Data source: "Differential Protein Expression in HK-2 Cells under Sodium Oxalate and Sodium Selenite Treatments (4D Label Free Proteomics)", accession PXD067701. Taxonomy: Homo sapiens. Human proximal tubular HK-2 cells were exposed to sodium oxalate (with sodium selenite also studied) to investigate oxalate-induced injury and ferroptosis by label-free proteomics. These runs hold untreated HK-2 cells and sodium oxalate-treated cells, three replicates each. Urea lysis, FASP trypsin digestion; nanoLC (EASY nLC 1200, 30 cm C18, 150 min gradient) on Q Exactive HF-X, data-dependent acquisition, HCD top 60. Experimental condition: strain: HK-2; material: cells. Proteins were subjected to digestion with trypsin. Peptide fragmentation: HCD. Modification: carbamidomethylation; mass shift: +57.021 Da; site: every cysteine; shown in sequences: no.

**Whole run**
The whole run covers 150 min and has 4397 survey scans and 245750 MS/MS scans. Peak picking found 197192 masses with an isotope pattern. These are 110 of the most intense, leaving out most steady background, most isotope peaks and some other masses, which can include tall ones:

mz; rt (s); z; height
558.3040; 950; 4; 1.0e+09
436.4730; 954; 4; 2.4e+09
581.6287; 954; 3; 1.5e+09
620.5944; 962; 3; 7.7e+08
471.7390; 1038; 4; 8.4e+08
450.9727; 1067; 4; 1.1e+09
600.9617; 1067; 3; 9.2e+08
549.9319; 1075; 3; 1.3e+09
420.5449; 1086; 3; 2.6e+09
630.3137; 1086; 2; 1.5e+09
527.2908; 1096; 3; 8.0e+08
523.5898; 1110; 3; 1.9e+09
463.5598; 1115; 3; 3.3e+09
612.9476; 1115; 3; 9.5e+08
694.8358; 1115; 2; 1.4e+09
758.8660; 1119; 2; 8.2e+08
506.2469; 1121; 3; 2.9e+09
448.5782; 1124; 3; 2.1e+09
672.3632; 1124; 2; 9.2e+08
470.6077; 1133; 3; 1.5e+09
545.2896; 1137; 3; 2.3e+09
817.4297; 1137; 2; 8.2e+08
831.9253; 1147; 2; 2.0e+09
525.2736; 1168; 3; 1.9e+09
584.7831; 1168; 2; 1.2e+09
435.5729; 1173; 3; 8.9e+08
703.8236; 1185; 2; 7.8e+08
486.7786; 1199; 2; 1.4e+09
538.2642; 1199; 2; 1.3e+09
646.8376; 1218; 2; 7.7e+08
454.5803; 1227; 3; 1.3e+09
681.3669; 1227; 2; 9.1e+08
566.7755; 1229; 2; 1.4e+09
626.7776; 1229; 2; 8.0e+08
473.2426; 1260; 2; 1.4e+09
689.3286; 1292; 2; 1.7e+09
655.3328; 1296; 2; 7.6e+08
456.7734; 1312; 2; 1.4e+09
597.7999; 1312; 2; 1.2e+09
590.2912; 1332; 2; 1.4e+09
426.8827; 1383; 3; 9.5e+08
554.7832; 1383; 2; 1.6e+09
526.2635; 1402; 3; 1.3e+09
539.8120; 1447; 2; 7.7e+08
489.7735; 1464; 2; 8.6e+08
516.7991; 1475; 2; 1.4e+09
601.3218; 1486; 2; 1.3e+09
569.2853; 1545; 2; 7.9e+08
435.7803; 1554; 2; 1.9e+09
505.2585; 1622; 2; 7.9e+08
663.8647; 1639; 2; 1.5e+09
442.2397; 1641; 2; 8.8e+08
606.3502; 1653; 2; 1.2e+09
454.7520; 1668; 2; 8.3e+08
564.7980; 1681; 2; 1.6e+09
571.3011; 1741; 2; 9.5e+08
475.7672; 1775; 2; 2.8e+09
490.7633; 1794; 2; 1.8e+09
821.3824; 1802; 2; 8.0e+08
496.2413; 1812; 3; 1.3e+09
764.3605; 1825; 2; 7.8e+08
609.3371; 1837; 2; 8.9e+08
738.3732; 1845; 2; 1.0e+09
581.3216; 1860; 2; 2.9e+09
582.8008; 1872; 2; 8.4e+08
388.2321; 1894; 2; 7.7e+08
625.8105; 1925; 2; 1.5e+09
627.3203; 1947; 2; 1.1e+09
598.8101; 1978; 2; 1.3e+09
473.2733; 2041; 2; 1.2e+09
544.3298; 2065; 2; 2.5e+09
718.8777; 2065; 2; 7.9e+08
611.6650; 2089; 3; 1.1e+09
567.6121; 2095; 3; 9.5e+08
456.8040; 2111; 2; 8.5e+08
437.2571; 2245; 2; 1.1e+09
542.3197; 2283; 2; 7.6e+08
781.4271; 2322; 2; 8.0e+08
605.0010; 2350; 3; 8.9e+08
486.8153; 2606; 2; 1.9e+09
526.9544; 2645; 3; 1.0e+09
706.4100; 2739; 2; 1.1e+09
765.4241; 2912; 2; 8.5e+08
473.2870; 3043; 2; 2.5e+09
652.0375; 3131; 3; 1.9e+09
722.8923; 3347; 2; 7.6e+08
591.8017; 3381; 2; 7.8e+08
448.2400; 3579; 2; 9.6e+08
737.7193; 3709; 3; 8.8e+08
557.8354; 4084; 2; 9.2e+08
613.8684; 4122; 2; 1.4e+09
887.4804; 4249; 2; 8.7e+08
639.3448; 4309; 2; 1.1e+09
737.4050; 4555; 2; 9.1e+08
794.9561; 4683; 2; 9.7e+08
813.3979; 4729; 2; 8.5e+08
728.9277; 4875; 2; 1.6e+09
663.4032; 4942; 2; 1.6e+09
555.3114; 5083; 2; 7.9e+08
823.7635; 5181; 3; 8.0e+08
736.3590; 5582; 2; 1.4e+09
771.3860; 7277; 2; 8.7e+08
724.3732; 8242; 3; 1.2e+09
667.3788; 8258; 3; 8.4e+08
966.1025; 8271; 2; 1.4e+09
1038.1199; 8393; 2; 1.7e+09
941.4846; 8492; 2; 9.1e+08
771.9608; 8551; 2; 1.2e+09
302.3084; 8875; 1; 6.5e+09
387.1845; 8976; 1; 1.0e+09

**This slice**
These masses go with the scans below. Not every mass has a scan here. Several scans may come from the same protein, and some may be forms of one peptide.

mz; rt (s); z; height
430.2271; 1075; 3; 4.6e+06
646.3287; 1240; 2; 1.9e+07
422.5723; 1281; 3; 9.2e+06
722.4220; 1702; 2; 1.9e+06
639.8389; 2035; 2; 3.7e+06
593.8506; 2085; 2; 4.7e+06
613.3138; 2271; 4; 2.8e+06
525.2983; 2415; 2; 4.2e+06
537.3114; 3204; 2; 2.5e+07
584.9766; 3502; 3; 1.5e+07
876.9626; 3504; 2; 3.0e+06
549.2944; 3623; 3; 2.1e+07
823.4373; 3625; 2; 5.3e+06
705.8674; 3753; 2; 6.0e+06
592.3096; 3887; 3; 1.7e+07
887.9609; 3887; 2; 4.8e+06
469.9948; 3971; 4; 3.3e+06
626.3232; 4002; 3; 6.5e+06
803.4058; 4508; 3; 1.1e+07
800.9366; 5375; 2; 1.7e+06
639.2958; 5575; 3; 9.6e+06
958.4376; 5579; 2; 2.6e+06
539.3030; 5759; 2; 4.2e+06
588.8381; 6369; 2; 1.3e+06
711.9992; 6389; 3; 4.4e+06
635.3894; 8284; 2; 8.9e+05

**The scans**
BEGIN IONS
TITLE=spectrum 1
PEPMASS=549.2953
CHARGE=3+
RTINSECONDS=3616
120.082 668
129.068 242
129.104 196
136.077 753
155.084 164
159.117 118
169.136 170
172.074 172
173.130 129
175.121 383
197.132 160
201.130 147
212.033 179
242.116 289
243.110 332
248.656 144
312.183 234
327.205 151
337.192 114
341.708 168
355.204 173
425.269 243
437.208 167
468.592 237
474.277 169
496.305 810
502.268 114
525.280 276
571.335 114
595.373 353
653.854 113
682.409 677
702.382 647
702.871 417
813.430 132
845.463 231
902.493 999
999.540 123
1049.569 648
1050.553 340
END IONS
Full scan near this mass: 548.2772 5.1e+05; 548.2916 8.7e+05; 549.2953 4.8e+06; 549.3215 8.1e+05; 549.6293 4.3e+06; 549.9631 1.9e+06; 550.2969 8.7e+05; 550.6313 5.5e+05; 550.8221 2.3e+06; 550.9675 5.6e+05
Putative IDs:
1) AGNPGSLFGYSVALHR	0.99
Explained peaks: 902.493 y(8), 496.305 y(4), 136.077 Imm-Y, 682.409 y(6), 120.082 Imm-F, 1049.569 y(9), 702.382 y(13)++, 175.121 y(1), 595.373 y(5), 243.110 b(3), 242.116 int PGS, 525.280 y(9)++, 425.269 y(3), 129.068 b(2), 468.592 y(13)+++, 312.183 y(2), 845.463 y(7), 355.204 int PGSL, 172.074 int GN, 341.708 y(6)++, 155.084 int PG, 248.656 y(4)++, 502.268 int PGSLF, 653.854 y(12)++

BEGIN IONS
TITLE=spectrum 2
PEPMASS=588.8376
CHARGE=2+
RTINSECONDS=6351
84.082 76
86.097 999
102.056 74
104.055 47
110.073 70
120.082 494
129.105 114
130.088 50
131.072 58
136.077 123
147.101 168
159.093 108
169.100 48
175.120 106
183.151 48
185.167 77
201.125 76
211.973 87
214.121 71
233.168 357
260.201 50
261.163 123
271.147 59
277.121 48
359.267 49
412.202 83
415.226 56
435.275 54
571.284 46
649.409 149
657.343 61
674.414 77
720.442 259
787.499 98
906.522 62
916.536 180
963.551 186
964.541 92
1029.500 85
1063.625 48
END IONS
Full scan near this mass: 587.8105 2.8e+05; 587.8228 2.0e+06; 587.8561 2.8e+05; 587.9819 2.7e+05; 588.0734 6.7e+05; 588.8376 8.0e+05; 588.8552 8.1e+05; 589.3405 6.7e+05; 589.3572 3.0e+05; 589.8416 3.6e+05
Putative IDs:
1) VNGWATLFLR	0.99
Explained peaks: 86.097 Imm-L/I, 120.082 Imm-F, 233.168 int LF-CO, 720.442 y(6), 963.551 y(8), 649.409 y(5), 261.163 int LF, 159.093 Imm-W, 175.120 y(1), 214.121 b(2), 906.522 y(7), 271.147 b(3), 435.275 y(3)

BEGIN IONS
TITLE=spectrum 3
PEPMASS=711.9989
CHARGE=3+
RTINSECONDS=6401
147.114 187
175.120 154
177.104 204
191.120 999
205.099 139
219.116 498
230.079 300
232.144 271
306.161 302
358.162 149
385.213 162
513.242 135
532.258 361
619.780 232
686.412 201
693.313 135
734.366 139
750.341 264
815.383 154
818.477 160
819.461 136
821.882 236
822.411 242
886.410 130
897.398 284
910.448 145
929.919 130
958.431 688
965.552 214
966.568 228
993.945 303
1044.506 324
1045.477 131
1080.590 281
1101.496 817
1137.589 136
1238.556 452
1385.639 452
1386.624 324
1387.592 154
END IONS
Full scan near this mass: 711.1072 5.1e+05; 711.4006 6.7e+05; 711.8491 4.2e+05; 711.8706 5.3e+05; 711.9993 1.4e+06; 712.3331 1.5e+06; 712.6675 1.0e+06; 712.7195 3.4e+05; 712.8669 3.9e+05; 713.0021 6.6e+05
Putative IDs:
1) FAGSESAVFHGFFSMPEMR	0.99
Explained peaks: 191.120 a(2), 1101.496 y(9), 958.431 y(17)++, 219.116 b(2), 1385.639 y(11), 1238.556 y(10), 532.258 y(4), 993.945 y(18)++, 306.161 y(2), 897.398 y(7), 750.341 y(6), 821.882 y(14)++, 619.780 y(10)++, 177.104 int GF-CO, 175.120 y(1), 205.099 int GF, 693.313 y(11)++, 886.410 y(15)++, 929.919 y(16)++

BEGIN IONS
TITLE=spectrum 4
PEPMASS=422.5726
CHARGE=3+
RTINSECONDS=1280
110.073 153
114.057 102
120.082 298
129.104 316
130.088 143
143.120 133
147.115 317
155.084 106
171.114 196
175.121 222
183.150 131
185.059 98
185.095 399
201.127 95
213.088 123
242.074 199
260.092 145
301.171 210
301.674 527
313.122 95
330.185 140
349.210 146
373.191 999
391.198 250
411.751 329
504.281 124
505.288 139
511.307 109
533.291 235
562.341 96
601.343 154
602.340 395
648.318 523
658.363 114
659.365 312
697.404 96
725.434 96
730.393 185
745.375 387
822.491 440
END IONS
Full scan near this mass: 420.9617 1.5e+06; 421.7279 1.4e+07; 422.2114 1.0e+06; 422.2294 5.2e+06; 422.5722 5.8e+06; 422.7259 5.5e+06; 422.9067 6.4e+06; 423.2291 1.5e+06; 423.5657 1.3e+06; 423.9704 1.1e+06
Putative IDs:
1) LGDSAPTLHLNK	0.90
Explained peaks: 822.491 y(7), 411.751 y(7)++, 147.115 y(1), 129.104 y(1)-H2O, 171.114 b(2), 110.073 Imm-H, 260.092 int GDS, 130.088 y(1)-NH3, 143.120 a(2), 511.307 y(4), 562.341 int PTLHL, 725.434 y(6)

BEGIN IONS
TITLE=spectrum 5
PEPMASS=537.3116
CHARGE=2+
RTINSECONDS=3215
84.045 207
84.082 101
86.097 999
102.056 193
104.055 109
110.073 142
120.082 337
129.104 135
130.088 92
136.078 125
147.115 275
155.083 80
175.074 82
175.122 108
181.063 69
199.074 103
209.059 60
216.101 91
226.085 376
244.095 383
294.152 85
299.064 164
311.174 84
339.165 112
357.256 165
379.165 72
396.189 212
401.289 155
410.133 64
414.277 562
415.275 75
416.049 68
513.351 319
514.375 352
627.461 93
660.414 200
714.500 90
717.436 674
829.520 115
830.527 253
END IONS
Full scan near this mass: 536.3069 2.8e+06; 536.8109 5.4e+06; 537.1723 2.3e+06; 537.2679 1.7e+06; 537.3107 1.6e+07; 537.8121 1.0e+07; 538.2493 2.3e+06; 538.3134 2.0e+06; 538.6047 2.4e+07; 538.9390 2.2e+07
Putative IDs:
1) ENLGFVGPLK	0.99
Explained peaks: 86.097 Imm-L/I, 717.436 y(7), 414.277 y(4), 244.095 b(2), 226.085 b(2)-H2O, 120.082 Imm-F, 513.351 y(5), 147.115 y(1), 830.527 y(8), 396.189 b(4)-H2O, 84.045 Imm-E-H2O, 660.414 y(6), 102.056 a(1), 357.256 y(3), 129.104 y(1)-H2O, 339.165 b(3)-H2O, 84.082 Imm-K-NH3, 130.088 y(1)-NH3, 216.101 a(2), 155.083 int GP

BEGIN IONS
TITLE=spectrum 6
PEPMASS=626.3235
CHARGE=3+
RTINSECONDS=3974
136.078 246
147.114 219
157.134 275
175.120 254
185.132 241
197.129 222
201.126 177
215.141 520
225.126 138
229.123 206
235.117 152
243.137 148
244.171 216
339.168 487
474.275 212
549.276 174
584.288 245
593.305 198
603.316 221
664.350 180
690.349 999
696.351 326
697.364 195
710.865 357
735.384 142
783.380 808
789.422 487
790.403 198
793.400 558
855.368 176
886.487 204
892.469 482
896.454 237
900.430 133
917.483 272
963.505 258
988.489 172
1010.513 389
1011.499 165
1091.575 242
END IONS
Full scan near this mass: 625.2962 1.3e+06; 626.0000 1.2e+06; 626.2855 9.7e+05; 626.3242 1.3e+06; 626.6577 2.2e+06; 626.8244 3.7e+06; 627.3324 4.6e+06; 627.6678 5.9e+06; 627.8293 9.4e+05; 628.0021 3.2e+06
Putative IDs:
1) IDLDPHFNDILGQHSR	0.60
Explained peaks: 710.865 y(12)++, 175.120 y(1), 584.288 y(5), 229.123 b(2), 697.364 y(6), 201.126 a(2)

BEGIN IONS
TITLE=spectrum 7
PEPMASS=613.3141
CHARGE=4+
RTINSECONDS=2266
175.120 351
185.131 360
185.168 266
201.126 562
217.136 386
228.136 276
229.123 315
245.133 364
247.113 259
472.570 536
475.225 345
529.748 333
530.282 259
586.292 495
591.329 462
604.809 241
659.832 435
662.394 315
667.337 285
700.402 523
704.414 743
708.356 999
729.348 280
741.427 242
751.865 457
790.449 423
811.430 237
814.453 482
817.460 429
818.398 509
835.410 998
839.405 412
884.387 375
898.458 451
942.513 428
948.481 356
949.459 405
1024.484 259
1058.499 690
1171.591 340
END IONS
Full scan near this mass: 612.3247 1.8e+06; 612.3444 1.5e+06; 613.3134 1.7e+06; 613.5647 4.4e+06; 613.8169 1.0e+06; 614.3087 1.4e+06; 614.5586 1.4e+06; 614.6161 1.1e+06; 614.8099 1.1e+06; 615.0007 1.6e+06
Putative IDs:
1) QQHALAGEISPFLCSGSHQVQR	0.90
Explained peaks: 708.356 y(12)++, 835.410 b(8), 1058.499 y(9), 472.570 y(12)+++, 818.398 b(8)-NH3, 586.292 y(10)++, 751.865 y(13)++, 898.458 y(8), 659.832 y(11)++, 948.481 b(9), 175.120 y(1), 1171.591 y(10), 529.748 y(9)++, 811.430 y(7)

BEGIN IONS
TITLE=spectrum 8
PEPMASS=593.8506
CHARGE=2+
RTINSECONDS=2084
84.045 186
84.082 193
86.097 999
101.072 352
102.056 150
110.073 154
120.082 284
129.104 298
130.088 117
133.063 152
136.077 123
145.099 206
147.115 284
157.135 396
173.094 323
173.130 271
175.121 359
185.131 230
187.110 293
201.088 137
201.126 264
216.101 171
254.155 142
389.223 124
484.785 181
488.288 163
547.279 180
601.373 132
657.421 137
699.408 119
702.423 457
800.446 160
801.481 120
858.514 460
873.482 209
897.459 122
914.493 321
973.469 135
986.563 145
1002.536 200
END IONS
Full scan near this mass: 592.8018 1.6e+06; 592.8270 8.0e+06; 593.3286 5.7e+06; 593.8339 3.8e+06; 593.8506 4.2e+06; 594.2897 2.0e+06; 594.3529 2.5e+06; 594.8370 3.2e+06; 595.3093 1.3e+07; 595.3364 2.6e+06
Putative IDs:
1) LSQGVTLVVDR	0.99
Explained peaks: 86.097 Imm-L/I, 858.514 y(8), 702.423 y(6), 175.121 y(1), 101.072 Imm-Q, 173.130 a(2), 201.126 b(2), 84.045 Imm-Q-NH3, 484.785 y(9)-H2O++, 488.288 y(4), 986.563 y(9), 601.373 y(5), 389.223 y(3), 699.408 b(7)

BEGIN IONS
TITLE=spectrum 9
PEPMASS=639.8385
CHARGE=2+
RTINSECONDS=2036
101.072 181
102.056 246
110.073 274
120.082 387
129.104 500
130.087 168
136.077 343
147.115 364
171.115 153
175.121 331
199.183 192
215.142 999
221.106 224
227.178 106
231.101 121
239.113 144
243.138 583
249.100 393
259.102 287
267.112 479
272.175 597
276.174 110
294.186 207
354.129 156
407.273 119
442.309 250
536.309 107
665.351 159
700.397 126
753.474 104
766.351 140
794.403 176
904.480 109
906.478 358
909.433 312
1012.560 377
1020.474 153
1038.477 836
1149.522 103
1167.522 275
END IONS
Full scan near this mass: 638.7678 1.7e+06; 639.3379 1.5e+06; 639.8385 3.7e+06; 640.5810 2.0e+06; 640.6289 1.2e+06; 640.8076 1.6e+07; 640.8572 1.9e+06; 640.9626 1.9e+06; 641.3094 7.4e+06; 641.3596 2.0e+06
Putative IDs:
1) EHPYFYPVVK	0.50
Explained peaks: 129.104 y(1)-H2O, 267.112 b(2), 249.100 b(2)-H2O, 120.082 Imm-F, 1012.560 y(8), 147.115 y(1), 136.077 Imm-Y, 110.073 Imm-H, 442.309 y(4), 102.056 a(1), 130.087 y(1)-NH3, 239.113 a(2)

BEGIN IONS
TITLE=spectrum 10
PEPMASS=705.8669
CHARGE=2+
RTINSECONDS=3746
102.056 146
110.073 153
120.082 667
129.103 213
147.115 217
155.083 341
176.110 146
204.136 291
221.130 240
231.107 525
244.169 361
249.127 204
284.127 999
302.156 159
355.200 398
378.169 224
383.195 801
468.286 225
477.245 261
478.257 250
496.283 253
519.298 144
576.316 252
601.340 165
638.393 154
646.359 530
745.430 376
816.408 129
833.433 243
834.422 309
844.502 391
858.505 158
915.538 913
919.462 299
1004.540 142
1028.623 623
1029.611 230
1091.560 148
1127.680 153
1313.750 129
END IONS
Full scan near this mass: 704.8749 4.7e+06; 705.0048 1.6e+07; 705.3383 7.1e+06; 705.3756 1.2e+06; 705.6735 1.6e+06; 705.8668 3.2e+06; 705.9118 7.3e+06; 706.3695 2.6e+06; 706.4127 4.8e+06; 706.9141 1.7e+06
Putative IDs:
1) FTASCPVSAFVPK	0.98
Explained peaks: 120.082 Imm-F, 355.200 int PVSA, 844.502 y(8), 244.169 y(2), 221.130 a(2), 147.115 y(1), 129.103 y(1)-H2O, 249.127 b(2), 601.340 int PVSAFV, 302.156 b(3)-H2O, 1091.560 y(10), 1004.540 y(9)

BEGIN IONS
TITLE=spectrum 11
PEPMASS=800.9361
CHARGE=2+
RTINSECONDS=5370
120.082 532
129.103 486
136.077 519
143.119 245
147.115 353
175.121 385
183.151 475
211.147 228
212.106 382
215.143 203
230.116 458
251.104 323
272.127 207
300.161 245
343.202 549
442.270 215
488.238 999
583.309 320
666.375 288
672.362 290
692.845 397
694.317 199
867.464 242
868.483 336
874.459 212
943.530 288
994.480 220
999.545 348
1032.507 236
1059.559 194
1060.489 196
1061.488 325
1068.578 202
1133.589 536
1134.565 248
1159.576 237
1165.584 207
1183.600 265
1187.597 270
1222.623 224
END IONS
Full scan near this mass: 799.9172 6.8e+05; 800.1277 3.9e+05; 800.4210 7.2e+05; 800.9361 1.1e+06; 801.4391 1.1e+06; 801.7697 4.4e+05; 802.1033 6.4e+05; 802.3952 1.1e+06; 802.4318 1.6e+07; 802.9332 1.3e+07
Putative IDs:
1) SGLPITSAIDLEDAAK	0.75
Explained peaks: 1133.589 y(11), 129.103 y(1)-H2O, 147.115 y(1), 672.362 y(13)++, 1032.507 y(10), 874.459 y(8), 1068.578 b(11)

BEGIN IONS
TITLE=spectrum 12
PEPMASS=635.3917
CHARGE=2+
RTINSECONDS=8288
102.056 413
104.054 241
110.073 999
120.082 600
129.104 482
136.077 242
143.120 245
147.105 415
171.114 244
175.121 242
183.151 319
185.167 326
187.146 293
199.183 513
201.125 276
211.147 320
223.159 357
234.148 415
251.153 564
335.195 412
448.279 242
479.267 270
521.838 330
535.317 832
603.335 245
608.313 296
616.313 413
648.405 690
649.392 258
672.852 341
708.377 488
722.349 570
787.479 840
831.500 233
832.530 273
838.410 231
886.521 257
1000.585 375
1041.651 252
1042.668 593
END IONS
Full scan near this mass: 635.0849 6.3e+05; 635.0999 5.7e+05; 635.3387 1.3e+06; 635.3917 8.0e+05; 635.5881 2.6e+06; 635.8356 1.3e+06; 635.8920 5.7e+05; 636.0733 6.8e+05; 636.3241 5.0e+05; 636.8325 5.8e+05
Putative IDs:
1) GLVNVALDILSR	0.99
Explained peaks: 787.479 y(7), 1000.585 y(9), 649.392 b(7)-H2O, 886.521 y(8), 143.120 a(2), 603.335 y(5), 171.114 b(2), 175.121 y(1)

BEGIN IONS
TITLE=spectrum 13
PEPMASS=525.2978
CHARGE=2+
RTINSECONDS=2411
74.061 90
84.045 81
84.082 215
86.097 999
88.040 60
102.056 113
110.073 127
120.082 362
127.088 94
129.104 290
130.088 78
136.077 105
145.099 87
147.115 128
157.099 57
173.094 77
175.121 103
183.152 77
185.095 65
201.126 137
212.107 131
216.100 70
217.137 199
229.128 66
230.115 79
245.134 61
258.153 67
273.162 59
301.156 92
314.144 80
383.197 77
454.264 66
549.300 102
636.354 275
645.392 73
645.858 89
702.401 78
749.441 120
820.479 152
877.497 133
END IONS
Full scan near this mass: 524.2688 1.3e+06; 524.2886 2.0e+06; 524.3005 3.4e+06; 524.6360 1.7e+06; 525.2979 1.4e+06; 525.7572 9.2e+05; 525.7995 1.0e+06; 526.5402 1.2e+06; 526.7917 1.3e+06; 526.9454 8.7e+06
Putative IDs:
1) ATGAISAVFGR	0.99
Explained peaks: 86.097 Imm-L/I, 120.082 Imm-F, 636.354 y(6), 820.479 y(8), 201.126 int IS, 877.497 y(9), 212.107 b(3)-H2O, 749.441 y(7), 175.121 y(1), 301.156 b(4), 74.061 Imm-T, 145.099 a(2), 230.115 b(3), 173.094 b(2)

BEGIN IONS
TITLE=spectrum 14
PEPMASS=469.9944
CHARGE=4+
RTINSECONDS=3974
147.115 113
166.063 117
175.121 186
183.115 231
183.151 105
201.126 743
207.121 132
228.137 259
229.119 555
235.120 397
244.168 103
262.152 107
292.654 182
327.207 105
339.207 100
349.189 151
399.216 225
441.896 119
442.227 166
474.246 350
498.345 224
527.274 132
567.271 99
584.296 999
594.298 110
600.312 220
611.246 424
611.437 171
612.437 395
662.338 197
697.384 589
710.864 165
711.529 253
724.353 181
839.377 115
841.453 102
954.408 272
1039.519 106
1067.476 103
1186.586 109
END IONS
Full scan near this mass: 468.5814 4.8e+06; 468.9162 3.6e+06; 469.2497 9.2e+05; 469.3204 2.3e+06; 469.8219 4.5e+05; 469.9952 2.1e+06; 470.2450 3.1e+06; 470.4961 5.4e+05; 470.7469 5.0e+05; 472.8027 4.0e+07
Putative IDs:
1) IDLDPHFNDILGQHSR	0.99
Explained peaks: 584.296 y(5), 201.126 a(2), 697.384 y(6), 229.119 b(2), 235.120 int PH, 474.246 y(12)+++, 399.216 y(3), 662.338 y(11)++, 175.121 y(1), 292.654 y(5)++, 724.353 int PHFNDI, 442.227 y(11)+++ M+1, 710.864 y(12)++, 349.189 y(6)++, 527.274 y(4), 441.896 y(11)+++, 1186.586 y(10), 262.152 y(2), 1039.519 y(9), 1067.476 b(9), 567.271 y(5)-NH3

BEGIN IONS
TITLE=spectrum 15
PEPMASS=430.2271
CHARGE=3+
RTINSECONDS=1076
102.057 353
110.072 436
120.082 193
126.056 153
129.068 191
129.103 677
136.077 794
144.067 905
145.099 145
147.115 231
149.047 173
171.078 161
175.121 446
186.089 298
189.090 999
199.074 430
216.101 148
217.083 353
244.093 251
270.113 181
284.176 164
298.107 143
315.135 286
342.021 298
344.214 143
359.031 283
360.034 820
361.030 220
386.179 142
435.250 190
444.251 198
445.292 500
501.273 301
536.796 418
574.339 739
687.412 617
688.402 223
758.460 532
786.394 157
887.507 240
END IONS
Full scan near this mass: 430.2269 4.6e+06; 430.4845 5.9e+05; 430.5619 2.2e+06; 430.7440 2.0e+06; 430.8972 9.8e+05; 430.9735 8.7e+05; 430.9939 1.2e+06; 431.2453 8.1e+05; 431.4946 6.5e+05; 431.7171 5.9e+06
Putative IDs:
1) DTANEALEAAKR	0.99
Explained peaks: 189.090 a(2), 574.339 y(5), 687.412 y(6), 758.460 y(7), 445.292 y(4), 175.121 y(1), 199.074 b(2)-H2O, 536.796 y(10)++, 217.083 b(2), 102.057 Imm-E, 501.273 y(9)++, 186.089 int AN, 315.135 int ANE, 244.093 int NE, 887.507 y(8), 444.251 y(8)++, 435.250 y(8)-H2O++, 270.113 b(3)-H2O, 216.101 int NE-CO, 344.214 y(6)++

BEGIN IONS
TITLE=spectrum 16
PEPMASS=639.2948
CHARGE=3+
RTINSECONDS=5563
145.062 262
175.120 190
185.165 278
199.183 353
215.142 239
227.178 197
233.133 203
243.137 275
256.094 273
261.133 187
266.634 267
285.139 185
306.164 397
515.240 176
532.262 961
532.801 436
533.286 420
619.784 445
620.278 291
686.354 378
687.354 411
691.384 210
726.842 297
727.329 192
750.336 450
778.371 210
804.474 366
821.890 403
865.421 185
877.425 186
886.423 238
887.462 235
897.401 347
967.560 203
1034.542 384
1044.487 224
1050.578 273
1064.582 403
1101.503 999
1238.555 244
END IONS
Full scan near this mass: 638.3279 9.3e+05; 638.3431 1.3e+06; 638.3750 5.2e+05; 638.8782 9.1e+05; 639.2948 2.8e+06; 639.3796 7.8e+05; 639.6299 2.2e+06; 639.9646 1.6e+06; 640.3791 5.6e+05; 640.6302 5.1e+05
Relative to scan 3, this peptide measures about 218.11 Da lighter. Recurring here: that scan's y(4), y(6), y(7), y(9), y(10), y(10)++, y(14)++ and y(15)++.
Putative IDs:
1) GSESAVFHGFFSMPEMR	0.99
Explained peaks: 1101.503 y(9), 532.262 y(4), 750.336 y(6), 619.784 y(10)++, 821.890 y(14)++, 306.164 y(2), 897.401 y(7), 256.094 b(3)-H2O, 266.634 y(4)++, 145.062 b(2), 1238.555 y(10), 886.423 y(15)++, 1044.487 y(8), 778.371 y(13)++, 175.120 y(1), 285.139 int FH, 515.240 y(4)-NH3

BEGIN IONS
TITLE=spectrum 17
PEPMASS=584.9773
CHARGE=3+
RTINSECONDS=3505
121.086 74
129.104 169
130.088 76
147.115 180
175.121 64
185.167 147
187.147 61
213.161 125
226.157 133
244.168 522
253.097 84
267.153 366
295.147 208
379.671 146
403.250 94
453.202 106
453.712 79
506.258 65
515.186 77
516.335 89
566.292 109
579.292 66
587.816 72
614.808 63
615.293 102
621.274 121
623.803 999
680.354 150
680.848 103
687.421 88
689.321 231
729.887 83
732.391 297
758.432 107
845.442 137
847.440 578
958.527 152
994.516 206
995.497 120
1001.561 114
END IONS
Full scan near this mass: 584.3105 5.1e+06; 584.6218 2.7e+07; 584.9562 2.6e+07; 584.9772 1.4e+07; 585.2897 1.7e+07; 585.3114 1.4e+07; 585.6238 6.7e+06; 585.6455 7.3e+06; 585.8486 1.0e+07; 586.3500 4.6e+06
Putative IDs:
1) FFVADTANEALEAAKR	0.90
Explained peaks: 267.153 a(2), 295.147 b(2), 680.354 y(13)++, 687.421 y(6), 729.887 y(14)++, 579.292 precursor-NH3+++, 175.121 y(1)
Probable second peptide in the scan: RVFITDDFHDMMPK, charge 3, m/z 584.62; its peaks: 147.115 y(1), 244.168 y(2), 403.250 b(3), 516.335 b(4), 847.440 b(7), 994.516 b(8)

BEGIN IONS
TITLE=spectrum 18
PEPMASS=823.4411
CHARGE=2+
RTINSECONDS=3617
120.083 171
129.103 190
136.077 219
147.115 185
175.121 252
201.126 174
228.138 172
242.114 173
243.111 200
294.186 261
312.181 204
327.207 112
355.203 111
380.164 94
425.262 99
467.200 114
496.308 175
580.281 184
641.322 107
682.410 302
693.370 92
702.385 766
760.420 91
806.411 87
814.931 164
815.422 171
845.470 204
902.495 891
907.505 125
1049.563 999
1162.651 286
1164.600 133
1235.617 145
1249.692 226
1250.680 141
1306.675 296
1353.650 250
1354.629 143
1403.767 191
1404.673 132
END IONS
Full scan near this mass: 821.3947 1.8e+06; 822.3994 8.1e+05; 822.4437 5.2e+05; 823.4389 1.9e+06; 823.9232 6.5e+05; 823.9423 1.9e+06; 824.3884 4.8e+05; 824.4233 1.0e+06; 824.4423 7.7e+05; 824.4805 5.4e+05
The same neutral mass as scan 1, in a different charge state and at about the same time. Shared peaks include that scan's y(2), y(3), y(4), y(6), y(7), y(8), y(9) and y(13)++.
Putative IDs:
1) AGNPGSLFGYSVALHR	0.99
Explained peaks: 1049.563 y(9), 902.495 y(8), 702.385 y(13)++, 682.410 y(6), 1162.651 y(10), 175.121 y(1), 1249.692 y(11), 136.077 Imm-Y, 312.181 y(2), 845.470 y(7), 243.111 b(3), 1403.767 y(13), 580.281 b(7)-NH3, 496.308 y(4), 201.126 int SL, 242.114 int PGS, 120.083 Imm-F, 814.931 precursor-NH3++, 467.200 b(6)-NH3, 355.203 int PGSL, 425.262 y(3), 380.164 b(5)-NH3, 693.370 y(13)-H2O++

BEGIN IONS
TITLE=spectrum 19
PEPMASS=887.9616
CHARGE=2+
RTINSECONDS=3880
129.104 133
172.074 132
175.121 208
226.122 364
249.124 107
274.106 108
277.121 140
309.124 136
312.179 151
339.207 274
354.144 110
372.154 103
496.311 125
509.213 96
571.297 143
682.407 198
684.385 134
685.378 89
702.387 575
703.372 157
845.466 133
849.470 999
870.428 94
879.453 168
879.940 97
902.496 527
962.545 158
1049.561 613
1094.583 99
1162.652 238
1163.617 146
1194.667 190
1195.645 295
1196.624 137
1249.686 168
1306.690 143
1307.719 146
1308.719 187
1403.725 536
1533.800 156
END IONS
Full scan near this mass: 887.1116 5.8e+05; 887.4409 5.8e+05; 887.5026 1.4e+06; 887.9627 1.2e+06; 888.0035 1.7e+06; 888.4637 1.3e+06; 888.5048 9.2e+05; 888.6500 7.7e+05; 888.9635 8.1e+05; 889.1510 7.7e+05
Against scan 18, the neutral mass is about 129.04 Da heavier. Shared peaks include that scan's y(4), y(6), y(7), y(8), y(9), y(10), y(11) and y(13)++. Shifted by that mass: scan 18's b(3) to 372.154 (b(4) here).
Putative IDs:
1) EAGNPGSLFGYSVALHR	0.99
Explained peaks: 1049.561 y(9), 702.387 y(13)++, 1403.725 y(13), 902.496 y(8), 1162.652 y(10), 175.121 y(1), 682.407 y(6), 1249.686 y(11), 879.453 precursor-NH3++, 312.179 y(2), 1306.690 y(12), 845.466 y(7), 172.074 int GN, 496.311 y(4), 354.144 b(4)-H2O, 372.154 b(4), 509.213 b(6)-NH3
Probable second peptide in the scan: LQPQITMIPPSAQPPR, charge 2, m/z 887.50; its peaks: 339.207 b(3), 849.470 y(8), 962.545 y(9), 1307.719 y(12)

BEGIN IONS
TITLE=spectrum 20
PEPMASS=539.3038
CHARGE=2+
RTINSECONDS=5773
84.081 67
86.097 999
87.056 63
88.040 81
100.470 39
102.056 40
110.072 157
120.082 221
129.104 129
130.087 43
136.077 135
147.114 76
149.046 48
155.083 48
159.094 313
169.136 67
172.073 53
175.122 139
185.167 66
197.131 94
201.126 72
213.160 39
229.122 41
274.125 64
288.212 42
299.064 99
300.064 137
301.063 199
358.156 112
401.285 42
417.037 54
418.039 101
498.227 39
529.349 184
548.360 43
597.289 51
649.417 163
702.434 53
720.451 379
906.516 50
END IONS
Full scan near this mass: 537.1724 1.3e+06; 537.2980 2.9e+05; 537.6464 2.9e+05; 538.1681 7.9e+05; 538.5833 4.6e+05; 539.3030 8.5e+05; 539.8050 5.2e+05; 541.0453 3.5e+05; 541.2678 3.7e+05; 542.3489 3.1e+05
Relative to scan 2, this peptide measures about 99.07 Da lighter. The peaks in common include that scan's y(1), y(5), y(6) and y(7). Shifted by that mass: scan 2's b(3) to 172.073 (b(2) here).
Putative IDs:
1) NGWATLFLR	0.98
Explained peaks: 86.097 Imm-L/I, 720.451 y(6), 159.094 Imm-W, 120.082 Imm-F, 649.417 y(5), 175.122 y(1), 358.156 b(3), 87.056 a(1), 172.073 b(2), 702.434 y(6)-H2O, 906.516 y(7), 548.360 y(4), 288.212 y(2)

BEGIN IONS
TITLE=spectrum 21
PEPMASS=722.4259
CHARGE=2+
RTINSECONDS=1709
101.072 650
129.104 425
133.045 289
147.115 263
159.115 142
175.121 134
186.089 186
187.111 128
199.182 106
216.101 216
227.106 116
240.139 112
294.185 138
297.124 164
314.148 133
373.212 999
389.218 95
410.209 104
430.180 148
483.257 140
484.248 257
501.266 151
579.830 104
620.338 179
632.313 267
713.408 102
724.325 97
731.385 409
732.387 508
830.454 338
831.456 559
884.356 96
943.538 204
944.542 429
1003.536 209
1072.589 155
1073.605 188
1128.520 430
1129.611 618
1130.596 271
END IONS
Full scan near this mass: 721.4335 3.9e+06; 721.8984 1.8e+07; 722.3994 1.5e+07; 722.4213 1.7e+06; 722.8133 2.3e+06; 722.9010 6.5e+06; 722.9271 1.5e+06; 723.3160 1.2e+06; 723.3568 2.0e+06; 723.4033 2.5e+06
Putative IDs:
1) EKLSQGVTLVVDR	0.55
Explained peaks: 101.072 Imm-Q, 1073.605 y(10), 175.121 y(1), 240.139 b(2)-H2O, 713.408 precursor-H2O++, 389.218 y(3)

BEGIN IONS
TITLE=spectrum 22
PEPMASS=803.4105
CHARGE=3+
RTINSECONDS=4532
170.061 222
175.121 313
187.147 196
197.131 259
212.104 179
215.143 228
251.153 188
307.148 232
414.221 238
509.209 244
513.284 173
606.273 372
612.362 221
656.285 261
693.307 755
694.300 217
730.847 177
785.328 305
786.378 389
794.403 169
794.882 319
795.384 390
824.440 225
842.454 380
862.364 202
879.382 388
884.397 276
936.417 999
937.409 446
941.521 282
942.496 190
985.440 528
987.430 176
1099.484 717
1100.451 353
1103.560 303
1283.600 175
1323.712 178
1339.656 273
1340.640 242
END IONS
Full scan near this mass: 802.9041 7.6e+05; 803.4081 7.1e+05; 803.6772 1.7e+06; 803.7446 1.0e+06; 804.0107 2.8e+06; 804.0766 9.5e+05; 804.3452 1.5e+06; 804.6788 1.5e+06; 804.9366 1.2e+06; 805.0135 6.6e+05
Putative IDs:
1) LHYVVTEVQGPSITVEFSDCK	0.99
Explained peaks: 985.440 y(8), 842.454 b(7), 785.328 y(6), 941.521 b(8), 884.397 y(7), 1339.656 y(12), 656.285 y(5), 509.209 y(4), 414.221 b(3), 307.148 y(2), 824.440 b(7)-H2O, 612.362 b(5), 251.153 b(2), 513.284 b(4)

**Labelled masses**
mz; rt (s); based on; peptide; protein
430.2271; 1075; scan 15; DTANEALEAAKR; SUCLG2
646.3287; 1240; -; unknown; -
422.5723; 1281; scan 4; LGDSAPTLHLNK; AGFG1
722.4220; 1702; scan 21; EKLSQGVTLVVDR (uncertain); DTYMK, if the peptide is right
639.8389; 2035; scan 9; EHPYFYPVVK (uncertain); CSNK2A2, if the peptide is right
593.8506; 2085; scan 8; LSQGVTLVVDR; DTYMK
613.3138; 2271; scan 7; QQHALAGEISPFLCSGSHQVQR; TRRAP
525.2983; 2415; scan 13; ATGAISAVFGR; TRRAP
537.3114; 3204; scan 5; ENLGFVGPLK; SUCLG2
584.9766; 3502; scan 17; FFVADTANEALEAAKR; SUCLG2
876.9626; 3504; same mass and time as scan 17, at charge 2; FFVADTANEALEAAKR; SUCLG2
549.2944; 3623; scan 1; AGNPGSLFGYSVALHR; ITGA3
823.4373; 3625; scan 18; AGNPGSLFGYSVALHR; ITGA3
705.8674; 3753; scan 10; FTASCPVSAFVPK; FAHD1
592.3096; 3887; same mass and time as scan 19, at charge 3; EAGNPGSLFGYSVALHR; ITGA3
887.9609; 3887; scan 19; EAGNPGSLFGYSVALHR; ITGA3
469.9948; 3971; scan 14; IDLDPHFNDILGQHSR; CSNK2A2
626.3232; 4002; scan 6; IDLDPHFNDILGQHSR (uncertain); CSNK2A2, if the peptide is right
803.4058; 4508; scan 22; LHYVVTEVQGPSITVEFSDCK; TRRAP
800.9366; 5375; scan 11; SGLPITSAIDLEDAAK (uncertain); SUCLG2, if the peptide is right
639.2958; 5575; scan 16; GSESAVFHGFFSMPEMR; ITGA3
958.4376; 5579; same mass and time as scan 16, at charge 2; GSESAVFHGFFSMPEMR; ITGA3
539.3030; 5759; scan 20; NGWATLFLR; ITGA3
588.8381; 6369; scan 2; VNGWATLFLR; ITGA3
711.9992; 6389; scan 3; FAGSESAVFHGFFSMPEMR; ITGA3
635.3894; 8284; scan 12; GLVNVALDILSR; TRRAP

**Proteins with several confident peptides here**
- Scans 1, 2, 3, 16, 18, 19 and 20: 6 peptides of Integrin alpha-3 (ITGA3, P26006). These scans cover residues 44-60, 531-549 and 950-959 of its 1051 residues.
- Scans 5, 15 and 17: 3 peptides of Succinate--CoA ligase [GDP-forming] subunit beta, mitochondrial (SUCLG2, Q96I99). These scans cover residues 59-74 and 209-218 of its 432 residues. Scan 11 may belong here too.
- Scans 7, 12, 13 and 22: 4 peptides of Transformation/transcription domain-associated protein (TRRAP, Q9Y4A5). These scans cover residues 912-932, 2064-2074, 2644-2665 and 3052-3063 of its 3859 residues.